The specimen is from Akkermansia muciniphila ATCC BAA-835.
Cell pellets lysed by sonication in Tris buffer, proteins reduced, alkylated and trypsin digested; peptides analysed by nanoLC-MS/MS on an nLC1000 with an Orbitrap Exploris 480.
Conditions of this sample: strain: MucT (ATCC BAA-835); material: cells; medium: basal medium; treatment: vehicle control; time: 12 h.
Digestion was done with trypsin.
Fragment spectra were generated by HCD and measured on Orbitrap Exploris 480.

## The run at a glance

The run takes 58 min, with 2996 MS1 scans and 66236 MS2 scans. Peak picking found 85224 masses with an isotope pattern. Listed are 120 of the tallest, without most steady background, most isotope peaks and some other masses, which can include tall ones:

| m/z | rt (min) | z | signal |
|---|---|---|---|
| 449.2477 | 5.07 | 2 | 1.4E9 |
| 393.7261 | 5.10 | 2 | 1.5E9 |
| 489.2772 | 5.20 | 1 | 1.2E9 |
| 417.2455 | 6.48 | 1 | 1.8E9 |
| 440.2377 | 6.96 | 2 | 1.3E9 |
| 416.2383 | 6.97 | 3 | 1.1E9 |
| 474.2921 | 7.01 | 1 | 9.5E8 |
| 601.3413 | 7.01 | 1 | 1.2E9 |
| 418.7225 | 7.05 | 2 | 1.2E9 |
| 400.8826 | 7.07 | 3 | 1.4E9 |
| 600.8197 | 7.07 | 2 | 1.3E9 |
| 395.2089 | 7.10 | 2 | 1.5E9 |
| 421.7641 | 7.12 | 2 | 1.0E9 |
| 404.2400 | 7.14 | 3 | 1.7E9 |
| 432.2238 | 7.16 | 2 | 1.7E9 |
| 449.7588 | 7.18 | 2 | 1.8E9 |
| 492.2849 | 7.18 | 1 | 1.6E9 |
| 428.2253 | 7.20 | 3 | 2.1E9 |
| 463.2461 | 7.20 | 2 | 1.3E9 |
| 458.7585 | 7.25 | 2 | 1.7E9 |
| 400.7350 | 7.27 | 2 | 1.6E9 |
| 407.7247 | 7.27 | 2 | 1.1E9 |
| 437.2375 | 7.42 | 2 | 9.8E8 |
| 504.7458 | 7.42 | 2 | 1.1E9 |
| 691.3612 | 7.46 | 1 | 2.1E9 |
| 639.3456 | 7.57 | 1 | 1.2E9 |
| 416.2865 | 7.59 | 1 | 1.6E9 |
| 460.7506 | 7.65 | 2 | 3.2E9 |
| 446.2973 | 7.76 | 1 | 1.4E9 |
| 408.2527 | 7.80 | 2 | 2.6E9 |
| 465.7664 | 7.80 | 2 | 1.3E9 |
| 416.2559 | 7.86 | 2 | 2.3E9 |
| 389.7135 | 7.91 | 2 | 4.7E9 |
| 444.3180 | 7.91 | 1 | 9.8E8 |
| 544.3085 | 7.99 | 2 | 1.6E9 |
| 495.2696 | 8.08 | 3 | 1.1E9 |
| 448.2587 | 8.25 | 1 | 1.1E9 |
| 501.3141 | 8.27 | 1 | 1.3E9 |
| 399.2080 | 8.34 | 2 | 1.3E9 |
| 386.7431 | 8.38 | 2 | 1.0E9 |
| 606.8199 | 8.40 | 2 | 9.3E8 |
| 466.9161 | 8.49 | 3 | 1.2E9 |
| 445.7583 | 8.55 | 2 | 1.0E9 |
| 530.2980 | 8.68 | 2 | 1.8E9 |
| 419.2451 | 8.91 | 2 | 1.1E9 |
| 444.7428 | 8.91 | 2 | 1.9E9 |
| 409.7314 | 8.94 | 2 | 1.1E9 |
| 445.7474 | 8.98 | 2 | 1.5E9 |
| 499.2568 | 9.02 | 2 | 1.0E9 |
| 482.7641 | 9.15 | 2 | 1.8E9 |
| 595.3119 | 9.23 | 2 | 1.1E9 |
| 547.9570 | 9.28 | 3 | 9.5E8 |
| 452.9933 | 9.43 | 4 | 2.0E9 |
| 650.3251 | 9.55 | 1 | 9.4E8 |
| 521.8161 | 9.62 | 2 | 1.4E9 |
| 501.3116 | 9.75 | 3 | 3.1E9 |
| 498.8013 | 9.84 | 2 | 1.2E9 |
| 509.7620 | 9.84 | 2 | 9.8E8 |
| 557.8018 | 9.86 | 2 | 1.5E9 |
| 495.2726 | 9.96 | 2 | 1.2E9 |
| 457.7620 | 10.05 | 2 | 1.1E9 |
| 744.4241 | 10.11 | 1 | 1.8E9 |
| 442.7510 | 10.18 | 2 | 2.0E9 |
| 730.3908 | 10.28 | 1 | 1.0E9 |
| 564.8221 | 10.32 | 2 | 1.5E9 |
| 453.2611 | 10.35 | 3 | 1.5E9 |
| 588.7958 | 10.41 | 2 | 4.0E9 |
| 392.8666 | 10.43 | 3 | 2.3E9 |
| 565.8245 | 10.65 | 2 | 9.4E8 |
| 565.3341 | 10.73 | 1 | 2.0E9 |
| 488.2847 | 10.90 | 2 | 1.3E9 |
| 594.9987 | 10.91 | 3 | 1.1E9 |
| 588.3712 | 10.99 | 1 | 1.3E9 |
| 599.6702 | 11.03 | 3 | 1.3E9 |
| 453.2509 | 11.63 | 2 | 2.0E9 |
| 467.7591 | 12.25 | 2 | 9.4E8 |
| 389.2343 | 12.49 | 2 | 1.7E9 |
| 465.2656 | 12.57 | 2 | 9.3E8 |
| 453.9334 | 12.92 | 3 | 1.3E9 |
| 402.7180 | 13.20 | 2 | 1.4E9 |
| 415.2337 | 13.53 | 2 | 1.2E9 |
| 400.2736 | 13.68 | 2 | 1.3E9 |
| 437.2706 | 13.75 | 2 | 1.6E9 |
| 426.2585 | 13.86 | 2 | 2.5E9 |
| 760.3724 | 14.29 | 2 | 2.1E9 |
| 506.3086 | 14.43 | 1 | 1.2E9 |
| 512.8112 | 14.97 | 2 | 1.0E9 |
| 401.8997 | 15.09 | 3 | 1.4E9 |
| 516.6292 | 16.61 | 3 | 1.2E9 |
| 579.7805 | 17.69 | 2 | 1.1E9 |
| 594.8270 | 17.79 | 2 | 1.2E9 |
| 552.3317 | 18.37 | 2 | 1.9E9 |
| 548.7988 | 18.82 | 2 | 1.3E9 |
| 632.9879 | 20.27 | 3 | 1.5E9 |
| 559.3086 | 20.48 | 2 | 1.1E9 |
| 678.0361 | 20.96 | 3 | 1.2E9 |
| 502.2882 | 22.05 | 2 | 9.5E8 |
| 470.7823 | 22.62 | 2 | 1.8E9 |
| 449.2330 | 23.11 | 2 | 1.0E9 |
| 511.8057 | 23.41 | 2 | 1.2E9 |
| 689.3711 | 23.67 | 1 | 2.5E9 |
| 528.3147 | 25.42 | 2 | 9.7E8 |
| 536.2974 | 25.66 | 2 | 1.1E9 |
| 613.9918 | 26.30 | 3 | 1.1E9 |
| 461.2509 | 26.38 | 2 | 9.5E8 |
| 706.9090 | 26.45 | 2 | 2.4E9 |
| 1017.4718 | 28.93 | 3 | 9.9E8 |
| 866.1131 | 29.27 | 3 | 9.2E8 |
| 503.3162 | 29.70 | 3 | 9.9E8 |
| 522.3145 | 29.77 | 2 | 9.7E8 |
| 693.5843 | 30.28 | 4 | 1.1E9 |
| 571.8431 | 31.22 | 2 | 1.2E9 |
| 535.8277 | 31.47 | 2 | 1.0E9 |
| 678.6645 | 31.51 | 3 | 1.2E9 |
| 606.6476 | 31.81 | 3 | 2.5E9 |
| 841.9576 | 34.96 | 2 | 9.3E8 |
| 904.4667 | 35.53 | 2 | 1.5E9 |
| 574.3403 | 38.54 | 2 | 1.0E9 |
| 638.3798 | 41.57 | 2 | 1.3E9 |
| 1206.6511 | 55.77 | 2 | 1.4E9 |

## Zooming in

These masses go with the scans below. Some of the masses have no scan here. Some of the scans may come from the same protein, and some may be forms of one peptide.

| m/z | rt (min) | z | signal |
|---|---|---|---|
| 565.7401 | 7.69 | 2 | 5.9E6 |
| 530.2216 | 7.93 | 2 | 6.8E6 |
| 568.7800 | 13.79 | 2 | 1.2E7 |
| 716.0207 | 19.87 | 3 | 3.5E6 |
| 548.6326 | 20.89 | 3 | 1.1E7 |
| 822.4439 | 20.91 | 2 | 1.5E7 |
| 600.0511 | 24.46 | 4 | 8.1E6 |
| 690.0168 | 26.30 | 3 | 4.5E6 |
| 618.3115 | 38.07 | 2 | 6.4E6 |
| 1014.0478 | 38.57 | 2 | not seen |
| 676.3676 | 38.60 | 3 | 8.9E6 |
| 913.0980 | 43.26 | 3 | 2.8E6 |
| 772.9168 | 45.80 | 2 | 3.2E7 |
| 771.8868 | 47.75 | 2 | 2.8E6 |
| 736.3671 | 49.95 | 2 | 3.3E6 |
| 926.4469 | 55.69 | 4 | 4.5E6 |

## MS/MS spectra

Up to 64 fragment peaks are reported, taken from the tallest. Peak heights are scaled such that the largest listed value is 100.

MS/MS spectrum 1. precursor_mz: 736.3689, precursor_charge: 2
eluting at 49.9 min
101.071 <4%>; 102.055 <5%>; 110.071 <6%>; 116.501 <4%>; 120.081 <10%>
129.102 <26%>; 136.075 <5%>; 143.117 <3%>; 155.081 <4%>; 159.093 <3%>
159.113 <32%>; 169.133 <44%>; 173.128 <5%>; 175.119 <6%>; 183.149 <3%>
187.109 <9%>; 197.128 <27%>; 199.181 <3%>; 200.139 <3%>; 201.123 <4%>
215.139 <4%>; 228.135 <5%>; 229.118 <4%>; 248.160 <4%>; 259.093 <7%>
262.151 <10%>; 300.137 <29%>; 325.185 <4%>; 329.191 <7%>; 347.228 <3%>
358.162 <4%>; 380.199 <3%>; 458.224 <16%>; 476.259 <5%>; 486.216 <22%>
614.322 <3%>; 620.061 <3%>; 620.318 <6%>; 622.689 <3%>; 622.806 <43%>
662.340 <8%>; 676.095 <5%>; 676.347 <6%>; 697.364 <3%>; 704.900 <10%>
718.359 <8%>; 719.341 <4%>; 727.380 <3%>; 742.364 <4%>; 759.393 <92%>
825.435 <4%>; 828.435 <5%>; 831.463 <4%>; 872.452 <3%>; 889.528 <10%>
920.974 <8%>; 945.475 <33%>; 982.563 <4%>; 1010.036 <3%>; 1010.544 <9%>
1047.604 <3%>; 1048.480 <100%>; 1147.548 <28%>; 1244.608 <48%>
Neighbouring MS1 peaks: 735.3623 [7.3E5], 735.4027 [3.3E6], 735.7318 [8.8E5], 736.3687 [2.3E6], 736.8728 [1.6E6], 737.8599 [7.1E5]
Likeliest peptide: GGIPVCWPWFGPR
Confidence: high, 99%
Protein: Putative glucose-6-phosphate 1-epimerase (Amuc_1261, B2URK1)
Identified fragments: 120.081 is imm F; 155.081 is int GP; 159.093 is imm W; 169.133 is int PV-CO; 175.119 is y1; 197.128 is int PV; 200.139 is a3; 228.135 is b3; 300.137 is int PVC; 325.185 is b4; 329.191 is y3; 380.199 is y6^2; 476.259 is y4; 486.216 is int PVCW; 622.806 is y10^2; 662.340 is y5; 742.364 is y6-NH3; 759.393 is y6; 945.475 is y7; 1048.480 is y8; 1147.548 is y9; 1244.608 is y10

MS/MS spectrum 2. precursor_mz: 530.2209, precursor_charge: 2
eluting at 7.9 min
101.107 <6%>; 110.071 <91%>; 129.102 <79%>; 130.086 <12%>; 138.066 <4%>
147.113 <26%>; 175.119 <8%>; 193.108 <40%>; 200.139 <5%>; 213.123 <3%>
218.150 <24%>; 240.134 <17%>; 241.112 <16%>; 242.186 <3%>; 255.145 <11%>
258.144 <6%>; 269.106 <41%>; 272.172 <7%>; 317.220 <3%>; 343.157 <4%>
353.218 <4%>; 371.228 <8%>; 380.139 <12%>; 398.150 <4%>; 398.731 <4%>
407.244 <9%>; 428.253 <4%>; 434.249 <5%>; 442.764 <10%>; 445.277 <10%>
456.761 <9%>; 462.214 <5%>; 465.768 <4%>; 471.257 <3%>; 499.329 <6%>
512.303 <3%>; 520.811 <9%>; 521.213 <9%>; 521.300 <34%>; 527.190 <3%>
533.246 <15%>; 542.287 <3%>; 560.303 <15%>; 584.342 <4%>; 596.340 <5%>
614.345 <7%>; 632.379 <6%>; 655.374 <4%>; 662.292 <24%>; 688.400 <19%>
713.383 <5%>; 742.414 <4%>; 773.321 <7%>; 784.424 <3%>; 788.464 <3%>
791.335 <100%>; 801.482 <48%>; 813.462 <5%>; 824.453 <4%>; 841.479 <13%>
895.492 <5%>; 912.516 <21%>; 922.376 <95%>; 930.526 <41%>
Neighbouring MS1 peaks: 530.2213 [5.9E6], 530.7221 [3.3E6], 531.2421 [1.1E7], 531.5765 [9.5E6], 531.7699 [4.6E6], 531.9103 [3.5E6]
Likeliest peptide: HMEEACSPR
Confidence: high, 99%
Protein: Putative glucose-6-phosphate 1-epimerase (Amuc_1261, B2URK1)
Identified fragments: 110.071 is imm H; 175.119 is y1; 241.112 is a2; 255.145 is y2-NH3; 269.106 is b2; 272.172 is y2; 380.139 is b3-H2O; 398.150 is b3; 462.214 is y4; 521.213 is precursor-H2O^2; 527.190 is b4; 533.246 is y5; 662.292 is y6; 773.321 is y7-H2O; 791.335 is y7; 922.376 is y8

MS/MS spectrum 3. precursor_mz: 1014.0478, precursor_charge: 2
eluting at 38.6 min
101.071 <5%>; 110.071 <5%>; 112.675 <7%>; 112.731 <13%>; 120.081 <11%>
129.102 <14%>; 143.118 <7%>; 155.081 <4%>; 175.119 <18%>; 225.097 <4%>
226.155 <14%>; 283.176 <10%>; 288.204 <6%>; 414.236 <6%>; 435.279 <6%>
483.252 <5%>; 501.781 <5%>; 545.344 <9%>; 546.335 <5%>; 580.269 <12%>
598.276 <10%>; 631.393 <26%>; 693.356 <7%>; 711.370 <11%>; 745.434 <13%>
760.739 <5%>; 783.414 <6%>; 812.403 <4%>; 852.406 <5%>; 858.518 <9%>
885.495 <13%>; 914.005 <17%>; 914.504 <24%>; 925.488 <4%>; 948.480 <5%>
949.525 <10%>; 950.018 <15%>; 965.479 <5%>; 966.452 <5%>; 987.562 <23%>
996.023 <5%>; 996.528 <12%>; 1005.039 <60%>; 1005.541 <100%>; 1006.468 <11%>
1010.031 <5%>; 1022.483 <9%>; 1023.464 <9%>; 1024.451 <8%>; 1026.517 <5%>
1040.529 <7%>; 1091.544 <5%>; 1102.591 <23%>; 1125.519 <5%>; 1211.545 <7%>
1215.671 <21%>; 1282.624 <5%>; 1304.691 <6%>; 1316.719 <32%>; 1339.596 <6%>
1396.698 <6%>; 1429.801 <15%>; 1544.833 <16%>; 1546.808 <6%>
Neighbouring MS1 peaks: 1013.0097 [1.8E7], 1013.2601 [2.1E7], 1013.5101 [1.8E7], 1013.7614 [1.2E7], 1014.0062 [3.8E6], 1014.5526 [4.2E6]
Likeliest peptide: EAGPKDLTLDELNPVFLR
Confidence: high, 99%
Protein: ATP-dependent dethiobiotin synthetase BioD (bioD, B2UNC5)
Identified fragments: 120.081 is imm F; 155.081 is int GP; 175.119 is y1; 226.155 is int PK; 283.176 is int GPK; 288.204 is y2; 483.252 is b5; 580.269 is b6-H2O; 598.276 is b6; 631.393 is y5; 693.356 is b7-H2O; 711.370 is b7; 745.434 is y6; 858.518 is y7; 885.495 is y15^2; 914.005 is y16^2; 914.504 is y16^2 M+1; 925.488 is b9; 949.525 is y17^2; 987.562 is y8; 1005.039 is precursor-H2O^2; 1005.541 is precursor-NH3^2; 1040.529 is b10; 1102.591 is y9; 1215.671 is y10; 1316.719 is y11; 1396.698 is b13; 1429.801 is y12; 1544.833 is y13

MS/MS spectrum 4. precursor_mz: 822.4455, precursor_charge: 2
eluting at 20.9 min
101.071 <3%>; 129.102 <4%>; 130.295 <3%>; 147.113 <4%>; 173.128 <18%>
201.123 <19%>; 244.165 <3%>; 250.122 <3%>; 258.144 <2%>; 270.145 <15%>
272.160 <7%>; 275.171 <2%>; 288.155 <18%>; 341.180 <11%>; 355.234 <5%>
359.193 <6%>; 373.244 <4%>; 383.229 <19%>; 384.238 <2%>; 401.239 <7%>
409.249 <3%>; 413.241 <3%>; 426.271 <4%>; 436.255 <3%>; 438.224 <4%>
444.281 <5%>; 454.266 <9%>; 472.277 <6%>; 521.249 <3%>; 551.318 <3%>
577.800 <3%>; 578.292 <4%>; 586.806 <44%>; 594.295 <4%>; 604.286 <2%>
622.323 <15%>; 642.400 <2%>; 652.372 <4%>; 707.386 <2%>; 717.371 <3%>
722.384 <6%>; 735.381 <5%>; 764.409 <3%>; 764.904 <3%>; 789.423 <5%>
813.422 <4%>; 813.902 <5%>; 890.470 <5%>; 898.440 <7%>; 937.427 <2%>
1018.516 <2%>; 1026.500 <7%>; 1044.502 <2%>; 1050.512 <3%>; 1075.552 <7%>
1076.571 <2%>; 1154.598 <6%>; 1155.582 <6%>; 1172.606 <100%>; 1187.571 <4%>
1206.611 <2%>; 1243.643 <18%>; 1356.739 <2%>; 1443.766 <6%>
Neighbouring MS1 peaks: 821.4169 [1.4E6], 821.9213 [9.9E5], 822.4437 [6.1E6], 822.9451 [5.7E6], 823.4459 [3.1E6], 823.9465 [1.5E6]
Likeliest peptide: SISLAPGQTHTLYQK
Confidence: high, 99%
Protein: Putative glucose-6-phosphate 1-epimerase (Amuc_1261, B2URK1)
Identified fragments: 101.071 is imm Q; 129.102 is y1-H2O; 147.113 is y1; 173.128 is a2; 201.123 is b2; 258.144 is y2-NH3; 270.145 is b3-H2O; 272.160 is int SLA; 275.171 is y2; 288.155 is b3; 373.244 is a4; 383.229 is b4-H2O; 401.239 is b4; 444.281 is a5; 454.266 is b5-H2O; 472.277 is b5; 521.249 is int PGQTH; 551.318 is y4; 577.800 is y10-H2O^2; 578.292 is y10-NH3^2; 586.806 is y10^2; 622.323 is y11^2; 652.372 is y5; 722.384 is y13^2; 789.423 is y6; 890.470 is y7; 1075.552 is y9; 1154.598 is y10-H2O; 1155.582 is y10-NH3; 1172.606 is y10; 1243.643 is y11; 1356.739 is y12; 1443.766 is y13
Probably mixed in: NTQLHLQDETTICK (2+), giving 250.122 is y2; 594.295 is b5; 707.386 is b6; 937.427 is y8; 1050.512 is y9; 1187.571 is y10

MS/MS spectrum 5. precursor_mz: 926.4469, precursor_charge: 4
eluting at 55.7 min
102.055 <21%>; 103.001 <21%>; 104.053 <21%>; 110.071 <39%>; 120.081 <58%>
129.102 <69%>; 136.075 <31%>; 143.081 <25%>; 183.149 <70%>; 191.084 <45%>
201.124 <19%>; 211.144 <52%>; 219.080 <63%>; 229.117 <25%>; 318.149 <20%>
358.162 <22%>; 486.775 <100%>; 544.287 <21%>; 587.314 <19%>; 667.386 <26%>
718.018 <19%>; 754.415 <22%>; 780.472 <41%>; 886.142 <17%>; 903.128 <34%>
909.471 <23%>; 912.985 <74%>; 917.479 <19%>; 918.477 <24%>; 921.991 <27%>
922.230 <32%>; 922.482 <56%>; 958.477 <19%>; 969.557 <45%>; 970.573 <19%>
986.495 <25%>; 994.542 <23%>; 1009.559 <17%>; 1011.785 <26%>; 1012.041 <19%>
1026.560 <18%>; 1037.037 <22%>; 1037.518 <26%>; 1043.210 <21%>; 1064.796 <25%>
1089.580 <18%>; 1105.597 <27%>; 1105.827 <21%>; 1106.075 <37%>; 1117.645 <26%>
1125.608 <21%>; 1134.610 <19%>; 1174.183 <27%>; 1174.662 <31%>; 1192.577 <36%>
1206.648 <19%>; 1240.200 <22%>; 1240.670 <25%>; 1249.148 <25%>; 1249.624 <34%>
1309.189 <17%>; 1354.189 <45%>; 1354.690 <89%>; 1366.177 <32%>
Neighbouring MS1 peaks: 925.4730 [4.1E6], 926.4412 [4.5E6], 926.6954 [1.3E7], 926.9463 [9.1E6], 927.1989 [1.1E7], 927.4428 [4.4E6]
Likeliest peptide: SMVEEFSDAPILGELIHGQDYMDMDVLLERLH
Confidence: low, 60%
Protein: ATP-dependent dethiobiotin synthetase BioD (bioD, B2UNC5), if the peptide is right
Identified fragments: 102.055 is imm E; 104.053 is imm M; 110.071 is imm H; 120.081 is imm F; 136.075 is imm Y; 191.084 is a2; 219.080 is b2; 318.149 is b3; 358.162 is int VEE; 667.386 is y5; 780.472 is y6; 903.128 is y23^3; 1125.608 is y9; 1192.577 is y20^2; 1354.189 is y23^2; 1354.690 is y23^2 M+1

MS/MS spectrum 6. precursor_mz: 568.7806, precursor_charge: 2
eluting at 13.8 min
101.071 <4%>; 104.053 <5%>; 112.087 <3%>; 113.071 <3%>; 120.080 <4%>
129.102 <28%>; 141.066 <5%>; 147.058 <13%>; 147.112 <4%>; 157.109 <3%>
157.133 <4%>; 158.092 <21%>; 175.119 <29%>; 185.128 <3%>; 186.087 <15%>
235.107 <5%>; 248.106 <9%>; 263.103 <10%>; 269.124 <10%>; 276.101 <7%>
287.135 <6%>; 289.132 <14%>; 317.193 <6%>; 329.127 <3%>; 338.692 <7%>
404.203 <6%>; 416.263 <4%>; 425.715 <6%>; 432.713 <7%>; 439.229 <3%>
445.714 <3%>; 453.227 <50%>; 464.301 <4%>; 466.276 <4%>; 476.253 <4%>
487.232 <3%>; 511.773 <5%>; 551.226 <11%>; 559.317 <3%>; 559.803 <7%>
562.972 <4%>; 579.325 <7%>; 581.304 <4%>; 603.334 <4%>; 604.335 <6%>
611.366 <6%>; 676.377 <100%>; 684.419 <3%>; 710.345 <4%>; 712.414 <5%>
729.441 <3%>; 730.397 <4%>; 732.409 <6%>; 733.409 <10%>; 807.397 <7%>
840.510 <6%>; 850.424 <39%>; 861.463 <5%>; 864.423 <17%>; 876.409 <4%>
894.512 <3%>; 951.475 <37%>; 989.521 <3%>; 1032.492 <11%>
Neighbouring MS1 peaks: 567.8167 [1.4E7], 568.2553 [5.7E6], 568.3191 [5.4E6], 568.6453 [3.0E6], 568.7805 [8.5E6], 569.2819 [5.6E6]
Likeliest peptide: NATC(+71.04)PYVAAR
Confidence: fairly high, 90%
Protein: ATP-dependent dethiobiotin synthetase BioD (bioD, B2UNC5)
Identified fragments: 112.087 is imm R-NH3; 157.109 is y1-H2O; 158.092 is a2; 175.119 is y1; 186.087 is b2; 248.106 is int TC(+71.04)-CO; 269.124 is b3-H2O; 276.101 is int TC(+71.04); 287.135 is b3; 317.193 is y3; 338.692 is y6^2; 416.263 is y4; 425.715 is y7^2; 579.325 is y5; 676.377 is y6; 850.424 is y7; 951.475 is y8

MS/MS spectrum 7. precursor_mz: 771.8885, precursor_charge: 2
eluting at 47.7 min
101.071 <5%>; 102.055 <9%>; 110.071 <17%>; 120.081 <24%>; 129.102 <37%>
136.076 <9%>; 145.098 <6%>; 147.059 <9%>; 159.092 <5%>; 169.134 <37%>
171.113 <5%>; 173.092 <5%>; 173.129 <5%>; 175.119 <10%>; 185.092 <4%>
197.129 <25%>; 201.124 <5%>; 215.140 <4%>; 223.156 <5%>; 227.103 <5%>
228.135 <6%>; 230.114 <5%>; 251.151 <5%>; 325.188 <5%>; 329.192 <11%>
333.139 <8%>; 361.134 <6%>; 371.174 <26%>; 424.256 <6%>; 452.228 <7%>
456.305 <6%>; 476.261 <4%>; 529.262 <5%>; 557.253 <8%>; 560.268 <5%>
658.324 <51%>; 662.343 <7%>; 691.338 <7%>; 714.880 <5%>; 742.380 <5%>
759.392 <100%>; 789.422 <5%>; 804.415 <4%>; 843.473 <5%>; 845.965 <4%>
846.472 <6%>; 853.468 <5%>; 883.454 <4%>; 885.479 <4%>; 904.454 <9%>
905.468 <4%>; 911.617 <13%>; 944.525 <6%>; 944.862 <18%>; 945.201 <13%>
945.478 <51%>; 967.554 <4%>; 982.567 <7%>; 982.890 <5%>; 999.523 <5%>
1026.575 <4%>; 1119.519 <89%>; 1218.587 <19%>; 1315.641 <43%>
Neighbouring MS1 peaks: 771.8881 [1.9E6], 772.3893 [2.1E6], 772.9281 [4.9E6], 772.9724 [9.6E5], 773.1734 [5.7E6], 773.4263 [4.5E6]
Relative to scan 1, this peptide measures about 71.04 Da heavier. Shared peaks include that scan's b3, b4, y1, y3, y4, y5, y6 and y7. Shifted by that mass, divided by the ion's charge: scan 1's y8 to 1119.519, y9 to 1218.587, y10 to 1315.641, y10^2 to 658.324.
Likeliest peptide: GGIPVC(+71.04)WPWFGPR
Confidence: fairly high, 90%
Protein: Putative glucose-6-phosphate 1-epimerase (Amuc_1261, B2URK1)
Identified fragments: 120.081 is imm F; 159.092 is imm W; 169.134 is int PV-CO; 171.113 is int GI; 175.119 is y1; 197.129 is int PV; 228.135 is b3; 325.188 is b4; 329.192 is y3; 333.139 is int C(+71.04)W-CO; 361.134 is int C(+71.04)W; 371.174 is int PVC(+71.04); 424.256 is b5; 476.261 is y4; 557.253 is int PVC(+71.04)W; 560.268 is y8^2; 658.324 is y10^2; 662.343 is y5; 759.392 is y6; 945.478 is y7; 1119.519 is y8; 1218.587 is y9; 1315.641 is y10

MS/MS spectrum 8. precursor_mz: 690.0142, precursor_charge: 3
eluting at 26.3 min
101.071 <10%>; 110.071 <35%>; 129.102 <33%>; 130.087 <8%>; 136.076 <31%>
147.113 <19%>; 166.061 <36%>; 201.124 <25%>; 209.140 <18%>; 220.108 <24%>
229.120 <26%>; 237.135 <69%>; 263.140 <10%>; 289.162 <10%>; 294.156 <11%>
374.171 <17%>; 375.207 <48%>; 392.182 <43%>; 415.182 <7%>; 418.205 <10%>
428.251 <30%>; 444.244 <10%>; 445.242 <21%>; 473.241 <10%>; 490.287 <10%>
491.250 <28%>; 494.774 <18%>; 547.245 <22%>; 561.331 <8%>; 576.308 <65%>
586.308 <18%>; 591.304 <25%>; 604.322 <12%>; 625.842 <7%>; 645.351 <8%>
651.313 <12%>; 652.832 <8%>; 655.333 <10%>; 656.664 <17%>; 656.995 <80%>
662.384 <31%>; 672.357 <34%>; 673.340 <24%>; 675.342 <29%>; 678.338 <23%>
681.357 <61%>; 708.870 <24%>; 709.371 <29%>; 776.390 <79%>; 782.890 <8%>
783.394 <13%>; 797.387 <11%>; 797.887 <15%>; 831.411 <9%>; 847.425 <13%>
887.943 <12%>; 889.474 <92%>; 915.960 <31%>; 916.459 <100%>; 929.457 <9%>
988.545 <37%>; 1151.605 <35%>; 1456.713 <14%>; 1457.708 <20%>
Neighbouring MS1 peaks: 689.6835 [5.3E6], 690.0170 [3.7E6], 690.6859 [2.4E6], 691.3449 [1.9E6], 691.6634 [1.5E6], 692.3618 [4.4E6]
Likeliest peptide: VHGLEDIPFREEAAQ(+0.98)PMK
Confidence: low, 45%
Protein: Putative glucose-6-phosphate 1-epimerase (Amuc_1261, B2URK1), if the peptide is right
Identified fragments: 110.071 is imm H; 129.102 is y1-H2O; 130.087 is y1-NH3; 147.113 is y1; 209.140 is a2; 237.135 is b2; 294.156 is b3; 375.207 is y3; 415.182 is int GLED; 473.241 is int DIPF; 651.313 is b6; 652.832 is y11^2; 656.995 is y17^3; 709.371 is y12^2; 782.890 is b14^2; 783.394 is b14^2 M+1; 831.411 is y14^2; 847.425 is b15^2; 887.943 is y15^2; 916.459 is y16^2

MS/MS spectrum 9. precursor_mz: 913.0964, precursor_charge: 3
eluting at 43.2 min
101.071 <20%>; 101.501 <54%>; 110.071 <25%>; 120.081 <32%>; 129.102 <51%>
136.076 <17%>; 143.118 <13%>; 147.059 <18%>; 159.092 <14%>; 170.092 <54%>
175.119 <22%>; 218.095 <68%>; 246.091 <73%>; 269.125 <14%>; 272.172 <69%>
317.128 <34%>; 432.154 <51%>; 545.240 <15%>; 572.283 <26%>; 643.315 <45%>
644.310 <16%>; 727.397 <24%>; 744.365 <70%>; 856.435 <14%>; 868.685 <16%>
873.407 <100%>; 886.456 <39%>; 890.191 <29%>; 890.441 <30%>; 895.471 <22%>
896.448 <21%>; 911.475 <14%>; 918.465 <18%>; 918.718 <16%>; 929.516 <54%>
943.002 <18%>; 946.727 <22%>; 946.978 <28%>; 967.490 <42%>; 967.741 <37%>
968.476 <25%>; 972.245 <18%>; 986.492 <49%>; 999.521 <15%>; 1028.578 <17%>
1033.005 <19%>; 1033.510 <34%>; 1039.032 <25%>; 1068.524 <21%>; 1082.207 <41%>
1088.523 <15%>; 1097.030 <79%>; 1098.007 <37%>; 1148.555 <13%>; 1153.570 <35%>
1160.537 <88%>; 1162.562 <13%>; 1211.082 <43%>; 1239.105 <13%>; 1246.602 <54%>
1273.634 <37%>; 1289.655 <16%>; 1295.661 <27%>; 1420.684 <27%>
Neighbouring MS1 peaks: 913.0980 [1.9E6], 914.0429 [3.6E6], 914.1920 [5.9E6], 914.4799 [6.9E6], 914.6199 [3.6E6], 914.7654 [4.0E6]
Likeliest peptide: NMADLGAESWNKFLC(+71.04)IETGNAEPR
Confidence: medium, 75%
Protein: Putative glucose-6-phosphate 1-epimerase (Amuc_1261, B2URK1), if the peptide is right
Identified fragments: 120.081 is imm F; 159.092 is imm W; 175.119 is y1; 218.095 is a2; 246.091 is b2; 272.172 is y2; 317.128 is b3; 432.154 is b4; 545.240 is b5; 643.315 is y6; 744.365 is y7; 873.407 is y8; 968.476 is y16^2; 986.492 is y9; 1033.005 is y17^2; 1033.510 is y17^2 M+1; 1068.524 is y18^2; 1088.523 is y19-NH3^2; 1097.030 is y19^2; 1153.570 is y20^2; 1160.537 is y10; 1211.082 is y21^2; 1246.602 is y22^2; 1273.634 is y11; 1420.684 is y12

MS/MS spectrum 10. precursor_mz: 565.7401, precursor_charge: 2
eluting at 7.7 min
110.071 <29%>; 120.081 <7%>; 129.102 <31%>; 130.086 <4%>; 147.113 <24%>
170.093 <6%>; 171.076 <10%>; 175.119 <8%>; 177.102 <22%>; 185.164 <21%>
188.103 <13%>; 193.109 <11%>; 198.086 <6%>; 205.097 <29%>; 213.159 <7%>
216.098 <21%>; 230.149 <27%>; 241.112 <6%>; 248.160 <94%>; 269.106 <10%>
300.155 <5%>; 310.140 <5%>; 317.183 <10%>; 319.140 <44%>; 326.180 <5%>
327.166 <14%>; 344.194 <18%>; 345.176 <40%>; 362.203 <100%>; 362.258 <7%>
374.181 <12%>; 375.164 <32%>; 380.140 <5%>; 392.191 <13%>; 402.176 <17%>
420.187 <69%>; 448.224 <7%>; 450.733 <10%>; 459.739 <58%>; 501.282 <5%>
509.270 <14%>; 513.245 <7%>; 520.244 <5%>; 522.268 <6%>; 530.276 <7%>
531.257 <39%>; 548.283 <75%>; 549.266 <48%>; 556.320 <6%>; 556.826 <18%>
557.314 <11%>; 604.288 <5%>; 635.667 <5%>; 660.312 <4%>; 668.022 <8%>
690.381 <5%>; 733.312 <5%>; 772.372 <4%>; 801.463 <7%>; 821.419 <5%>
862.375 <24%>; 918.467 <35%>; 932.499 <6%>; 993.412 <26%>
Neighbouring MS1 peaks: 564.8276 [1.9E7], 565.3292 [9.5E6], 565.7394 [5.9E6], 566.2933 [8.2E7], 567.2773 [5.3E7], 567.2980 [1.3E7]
Likeliest peptide: HMEEAC(+71.04)SPR
Confidence: very low, 30%
Protein: Putative glucose-6-phosphate 1-epimerase (Amuc_1261, B2URK1), if the peptide is right
Identified fragments: 110.071 is imm H; 175.119 is y1; 241.112 is a2; 269.106 is b2; 380.140 is b3-H2O; 604.288 is y5; 862.375 is y7; 993.412 is y8

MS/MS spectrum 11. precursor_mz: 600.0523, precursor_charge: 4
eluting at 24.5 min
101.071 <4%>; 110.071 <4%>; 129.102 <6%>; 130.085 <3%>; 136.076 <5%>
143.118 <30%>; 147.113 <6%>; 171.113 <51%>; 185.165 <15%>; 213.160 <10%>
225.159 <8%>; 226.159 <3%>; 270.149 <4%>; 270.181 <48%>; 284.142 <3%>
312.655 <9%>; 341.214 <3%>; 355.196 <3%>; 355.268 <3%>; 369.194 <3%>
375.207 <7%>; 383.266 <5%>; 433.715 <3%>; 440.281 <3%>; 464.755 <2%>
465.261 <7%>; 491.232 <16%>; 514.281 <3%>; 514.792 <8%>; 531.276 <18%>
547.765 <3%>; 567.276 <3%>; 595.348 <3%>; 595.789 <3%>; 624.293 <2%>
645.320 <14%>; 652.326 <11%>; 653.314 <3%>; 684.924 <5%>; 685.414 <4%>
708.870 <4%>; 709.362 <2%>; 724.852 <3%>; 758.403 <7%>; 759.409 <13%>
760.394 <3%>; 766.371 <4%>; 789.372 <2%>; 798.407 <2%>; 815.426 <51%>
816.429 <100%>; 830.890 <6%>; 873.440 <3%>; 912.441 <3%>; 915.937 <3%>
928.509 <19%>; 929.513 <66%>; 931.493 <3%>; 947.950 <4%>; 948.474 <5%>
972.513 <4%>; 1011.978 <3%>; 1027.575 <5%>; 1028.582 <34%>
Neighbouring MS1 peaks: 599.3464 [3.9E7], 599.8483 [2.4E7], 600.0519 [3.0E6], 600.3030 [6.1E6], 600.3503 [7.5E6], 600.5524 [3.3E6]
Likeliest peptide: C(+71.04)RVHGLEDIPFREEAAQPMK
Confidence: very low, 35%
Protein: Putative glucose-6-phosphate 1-epimerase (Amuc_1261, B2URK1), if the peptide is right
Identified fragments: 101.071 is imm Q; 110.071 is imm H; 129.102 is y1-H2O; 130.085 is y1-NH3; 147.113 is y1; 284.142 is b4^2; 312.655 is b5^2; 369.194 is b6^2; 375.207 is y3; 433.715 is b7^2; 491.232 is b8^2; 547.765 is b9^2; 567.276 is b4; 595.789 is precursor-NH3^4; 624.293 is b5; 645.320 is y6; 652.326 is y11^2; 708.870 is y12^2; 766.371 is y13^2; 830.890 is y14^2; 912.441 is b15^2; 915.937 is y16^2; 947.950 is b16^2; 1011.978 is b17^2

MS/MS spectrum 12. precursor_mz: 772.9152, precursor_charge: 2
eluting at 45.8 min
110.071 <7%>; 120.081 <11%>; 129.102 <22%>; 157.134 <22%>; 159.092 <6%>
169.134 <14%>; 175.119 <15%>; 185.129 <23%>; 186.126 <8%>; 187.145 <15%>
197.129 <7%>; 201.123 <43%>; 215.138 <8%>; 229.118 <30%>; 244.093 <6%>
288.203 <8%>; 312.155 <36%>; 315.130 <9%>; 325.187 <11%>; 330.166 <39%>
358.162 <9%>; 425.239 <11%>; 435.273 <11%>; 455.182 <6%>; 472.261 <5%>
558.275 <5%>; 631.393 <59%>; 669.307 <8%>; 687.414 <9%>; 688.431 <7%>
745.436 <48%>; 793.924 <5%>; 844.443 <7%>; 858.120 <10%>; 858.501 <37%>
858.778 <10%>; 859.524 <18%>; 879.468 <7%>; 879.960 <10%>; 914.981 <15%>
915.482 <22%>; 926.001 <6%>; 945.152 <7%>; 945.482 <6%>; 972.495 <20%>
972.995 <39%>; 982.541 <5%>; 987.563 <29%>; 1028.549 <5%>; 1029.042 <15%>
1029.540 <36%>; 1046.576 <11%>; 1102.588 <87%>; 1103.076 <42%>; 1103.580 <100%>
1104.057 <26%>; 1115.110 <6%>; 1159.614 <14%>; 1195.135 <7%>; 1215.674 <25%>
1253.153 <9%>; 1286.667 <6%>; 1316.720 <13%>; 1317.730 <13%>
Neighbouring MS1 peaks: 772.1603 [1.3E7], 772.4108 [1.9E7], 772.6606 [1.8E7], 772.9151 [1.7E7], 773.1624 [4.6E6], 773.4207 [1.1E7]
Relative to scan 3, the neutral mass is about 482.27 Da lighter. The peaks in common include scan 3's y1, y2, y5, y6, y8, y9, y10 and y11. Moved by the same mass: scan 3's b10 to 558.275 (b5 here).
Likeliest peptide: DLTLDELNPVFLR
Confidence: fairly high, 90%
Protein: ATP-dependent dethiobiotin synthetase BioD (bioD, B2UNC5)
Identified fragments: 120.081 is imm F; 169.134 is int PV-CO; 175.119 is y1; 187.145 is int LT-CO; 197.129 is int PV; 201.123 is a2; 215.138 is int LT; 229.118 is b2; 288.203 is y2; 312.155 is b3-H2O; 325.187 is int LNP; 330.166 is b3; 358.162 is int LDE; 425.239 is b4-H2O; 435.273 is y3; 558.275 is b5; 631.393 is y5; 669.307 is b6-H2O; 745.436 is y6; 987.563 is y8; 1102.588 is y9; 1215.674 is y10; 1316.720 is y11; 1317.730 is y11 M+1

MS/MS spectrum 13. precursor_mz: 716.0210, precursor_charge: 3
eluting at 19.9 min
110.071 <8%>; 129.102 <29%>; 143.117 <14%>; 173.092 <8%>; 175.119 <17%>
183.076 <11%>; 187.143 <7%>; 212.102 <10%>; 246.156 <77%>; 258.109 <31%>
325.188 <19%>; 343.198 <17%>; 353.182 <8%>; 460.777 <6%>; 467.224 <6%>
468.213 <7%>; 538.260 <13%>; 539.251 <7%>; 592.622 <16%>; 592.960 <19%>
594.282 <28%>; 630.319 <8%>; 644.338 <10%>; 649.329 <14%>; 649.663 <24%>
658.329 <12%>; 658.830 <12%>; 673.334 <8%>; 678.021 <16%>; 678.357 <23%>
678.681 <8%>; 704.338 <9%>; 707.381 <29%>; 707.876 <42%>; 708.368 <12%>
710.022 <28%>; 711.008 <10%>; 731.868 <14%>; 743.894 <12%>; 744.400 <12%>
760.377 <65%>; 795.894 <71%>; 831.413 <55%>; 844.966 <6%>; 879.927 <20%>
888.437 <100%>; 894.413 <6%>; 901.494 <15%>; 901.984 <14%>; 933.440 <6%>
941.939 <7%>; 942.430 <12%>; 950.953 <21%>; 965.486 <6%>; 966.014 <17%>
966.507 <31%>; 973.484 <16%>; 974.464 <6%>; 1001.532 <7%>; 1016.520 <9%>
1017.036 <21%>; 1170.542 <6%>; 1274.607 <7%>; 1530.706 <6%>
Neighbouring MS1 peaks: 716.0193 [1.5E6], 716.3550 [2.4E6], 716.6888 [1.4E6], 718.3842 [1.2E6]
Likeliest peptide: EAGINAAGFKPVACGDRQDAR
Confidence: high, 99%
Protein: ATP-dependent dethiobiotin synthetase BioD (bioD, B2UNC5)
Identified fragments: 173.092 is a2; 175.119 is y1; 183.076 is b2-H2O; 246.156 is y2; 258.109 is b3; 353.182 is b4-H2O; 467.224 is b5-H2O; 468.213 is b5-NH3; 538.260 is b6-H2O; 539.251 is b6-NH3; 594.282 is y11^2; 630.319 is y18^3; 649.329 is y12-H2O^2; 658.329 is y12^2; 658.830 is y12^2 M+1; 710.022 is precursor-H2O^3; 731.868 is y13^2; 760.377 is y6; 795.894 is y15^2; 831.413 is b9; 879.927 is y17-NH3^2; 888.437 is y17^2; 941.939 is b19-H2O^2; 942.430 is b19-NH3^2; 950.953 is b19^2; 973.484 is y19^2; 1170.542 is y11-NH3

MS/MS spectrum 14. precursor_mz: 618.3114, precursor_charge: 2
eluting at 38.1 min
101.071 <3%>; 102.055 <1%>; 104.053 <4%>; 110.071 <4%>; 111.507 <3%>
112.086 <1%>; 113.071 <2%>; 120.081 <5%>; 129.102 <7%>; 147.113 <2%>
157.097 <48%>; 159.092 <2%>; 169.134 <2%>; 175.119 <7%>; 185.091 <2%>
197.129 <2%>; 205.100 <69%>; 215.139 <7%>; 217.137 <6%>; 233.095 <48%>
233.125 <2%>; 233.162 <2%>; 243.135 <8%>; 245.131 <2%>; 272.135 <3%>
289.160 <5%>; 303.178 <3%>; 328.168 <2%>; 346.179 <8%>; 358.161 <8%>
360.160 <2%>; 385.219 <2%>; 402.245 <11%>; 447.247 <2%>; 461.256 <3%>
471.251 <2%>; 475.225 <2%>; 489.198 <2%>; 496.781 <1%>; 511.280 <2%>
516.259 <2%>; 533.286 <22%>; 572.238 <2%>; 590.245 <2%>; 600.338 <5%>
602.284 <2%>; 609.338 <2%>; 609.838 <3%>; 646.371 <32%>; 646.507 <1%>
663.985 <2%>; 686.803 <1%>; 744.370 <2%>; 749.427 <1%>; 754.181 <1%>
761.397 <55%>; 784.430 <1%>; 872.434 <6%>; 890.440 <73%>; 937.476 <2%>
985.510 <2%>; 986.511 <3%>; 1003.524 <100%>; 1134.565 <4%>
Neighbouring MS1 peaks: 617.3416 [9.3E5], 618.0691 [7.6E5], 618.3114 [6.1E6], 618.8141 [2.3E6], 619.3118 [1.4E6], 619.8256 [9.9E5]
Likeliest peptide: TMLEDLMLNR
Confidence: high, 99%
Protein: Putative glucose-6-phosphate 1-epimerase (Amuc_1261, B2URK1)
Identified fragments: 102.055 is imm E; 104.053 is imm M; 112.086 is imm R-NH3; 175.119 is y1; 205.100 is a2; 215.139 is int LE-CO; 217.137 is int ML-CO; 233.095 is b2; 243.135 is int LE; 245.131 is int ML; 272.135 is y2-NH3; 289.160 is y2; 328.168 is b3-H2O; 346.179 is b3; 358.161 is int LED; 360.160 is int DLM; 385.219 is y3-NH3; 402.245 is y3; 475.225 is b4; 489.198 is int MLED; 516.259 is y4-NH3; 533.286 is y4; 572.238 is b5-H2O; 590.245 is b5; 646.371 is y5; 744.370 is y6-NH3; 761.397 is y6; 872.434 is y7-H2O; 890.440 is y7; 985.510 is y8-H2O; 1003.524 is y8; 1134.565 is y9

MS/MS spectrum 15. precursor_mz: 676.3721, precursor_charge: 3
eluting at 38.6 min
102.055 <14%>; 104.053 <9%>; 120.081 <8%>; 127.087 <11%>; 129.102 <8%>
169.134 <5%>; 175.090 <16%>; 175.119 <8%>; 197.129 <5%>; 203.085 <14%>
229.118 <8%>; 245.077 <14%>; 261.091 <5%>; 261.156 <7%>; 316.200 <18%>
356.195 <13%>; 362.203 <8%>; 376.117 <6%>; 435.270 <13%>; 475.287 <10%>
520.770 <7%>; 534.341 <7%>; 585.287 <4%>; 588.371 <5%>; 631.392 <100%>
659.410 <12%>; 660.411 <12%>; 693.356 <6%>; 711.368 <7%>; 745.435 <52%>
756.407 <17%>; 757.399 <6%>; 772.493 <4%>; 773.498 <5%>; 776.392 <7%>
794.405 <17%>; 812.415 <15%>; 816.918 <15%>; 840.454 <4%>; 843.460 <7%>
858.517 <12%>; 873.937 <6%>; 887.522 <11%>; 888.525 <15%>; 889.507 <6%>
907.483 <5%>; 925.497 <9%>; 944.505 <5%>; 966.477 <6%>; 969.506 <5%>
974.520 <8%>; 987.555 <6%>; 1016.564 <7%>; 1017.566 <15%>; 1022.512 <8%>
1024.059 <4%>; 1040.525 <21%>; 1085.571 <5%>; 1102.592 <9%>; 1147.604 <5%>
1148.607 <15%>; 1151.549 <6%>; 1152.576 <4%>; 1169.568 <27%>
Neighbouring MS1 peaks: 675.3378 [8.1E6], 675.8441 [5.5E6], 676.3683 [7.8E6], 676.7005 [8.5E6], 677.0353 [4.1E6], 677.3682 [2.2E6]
The same neutral mass as scan 3, in a different charge state and at about the same time. The peaks in common include that scan's b9, b10, y1, y5, y6, y7, y8 and y9.
Likeliest peptide: EAGPKDLTLDELNPVFLR
Confidence: fairly high, 90%
Protein: ATP-dependent dethiobiotin synthetase BioD (bioD, B2UNC5)
Identified fragments: 102.055 is a1; 120.081 is imm F; 169.134 is int PV-CO; 175.119 is y1; 197.129 is int PV; 229.118 is int DL; 245.077 is int DE; 316.200 is y5^2; 435.270 is y3; 520.770 is b10^2; 534.341 is y4; 585.287 is b11^2; 631.392 is y5; 693.356 is b7-H2O; 711.368 is b7; 745.435 is y6; 794.405 is b8-H2O; 812.415 is b8; 858.517 is y7; 907.483 is b9-H2O; 925.497 is b9; 987.555 is y8; 1022.512 is b10-H2O; 1040.525 is b10; 1085.571 is y9-NH3; 1102.592 is y9; 1151.549 is b11-H2O; 1169.568 is b11
Probably mixed in: AMMEDIAILTGGK (2+), giving 203.085 is b2; 261.156 is y3; 362.203 is y4; 475.287 is y5; 588.371 is y6; 659.410 is y7; 772.493 is y8; 887.522 is y9; 1016.564 is y10; 1147.604 is y11

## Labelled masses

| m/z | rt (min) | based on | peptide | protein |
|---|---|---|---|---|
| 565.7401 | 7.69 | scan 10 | HMEEAC(+71.04)SPR (only a guess) | Putative glucose-6-phosphate 1-epimerase (B2URK1), if the peptide is right |
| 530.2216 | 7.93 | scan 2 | HMEEACSPR | Putative glucose-6-phosphate 1-epimerase (B2URK1) |
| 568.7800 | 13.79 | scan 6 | NATC(+71.04)PYVAAR | bioD |
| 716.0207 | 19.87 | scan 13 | EAGINAAGFKPVACGDRQDAR | bioD |
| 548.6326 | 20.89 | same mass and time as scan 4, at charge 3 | SISLAPGQTHTLYQK | Putative glucose-6-phosphate 1-epimerase (B2URK1) |
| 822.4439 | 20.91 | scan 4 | SISLAPGQTHTLYQK | Putative glucose-6-phosphate 1-epimerase (B2URK1) |
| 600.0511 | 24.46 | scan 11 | C(+71.04)RVHGLEDIPFREEAAQPMK (only a guess) | Putative glucose-6-phosphate 1-epimerase (B2URK1), if the peptide is right |
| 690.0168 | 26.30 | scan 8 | VHGLEDIPFREEAAQ(+0.98)PMK (only a guess) | Putative glucose-6-phosphate 1-epimerase (B2URK1), if the peptide is right |
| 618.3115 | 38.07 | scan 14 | TMLEDLMLNR | Putative glucose-6-phosphate 1-epimerase (B2URK1) |
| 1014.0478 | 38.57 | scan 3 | EAGPKDLTLDELNPVFLR | bioD |
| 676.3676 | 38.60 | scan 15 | EAGPKDLTLDELNPVFLR | bioD |
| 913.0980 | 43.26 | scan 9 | NMADLGAESWNKFLC(+71.04)IETGNAEPR (uncertain) | Putative glucose-6-phosphate 1-epimerase (B2URK1), if the peptide is right |
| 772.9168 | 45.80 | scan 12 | DLTLDELNPVFLR | bioD |
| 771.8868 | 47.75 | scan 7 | GGIPVC(+71.04)WPWFGPR | Putative glucose-6-phosphate 1-epimerase (B2URK1) |
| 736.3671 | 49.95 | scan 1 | GGIPVCWPWFGPR | Putative glucose-6-phosphate 1-epimerase (B2URK1) |
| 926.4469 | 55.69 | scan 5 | SMVEEFSDAPILGELIHGQDYMDMDVLLERLH (uncertain) | bioD, if the peptide is right |

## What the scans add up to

- Scans 1, 2, 4, 7 and 14: 4 peptides of Putative glucose-6-phosphate 1-epimerase (Amuc_1261, B2URK1). These scans cover residues 60-72, 200-209, 257-271 and 276-284 of its 284 residues. Scans 8, 9, 10 and 11 may belong here too.
- Scans 3, 6, 12, 13 and 15: 4 peptides of ATP-dependent dethiobiotin synthetase BioD (bioD, B2UNC5). These scans cover residues 28-48 and 52-79 of its 213 residues. Scan 5 may belong here too.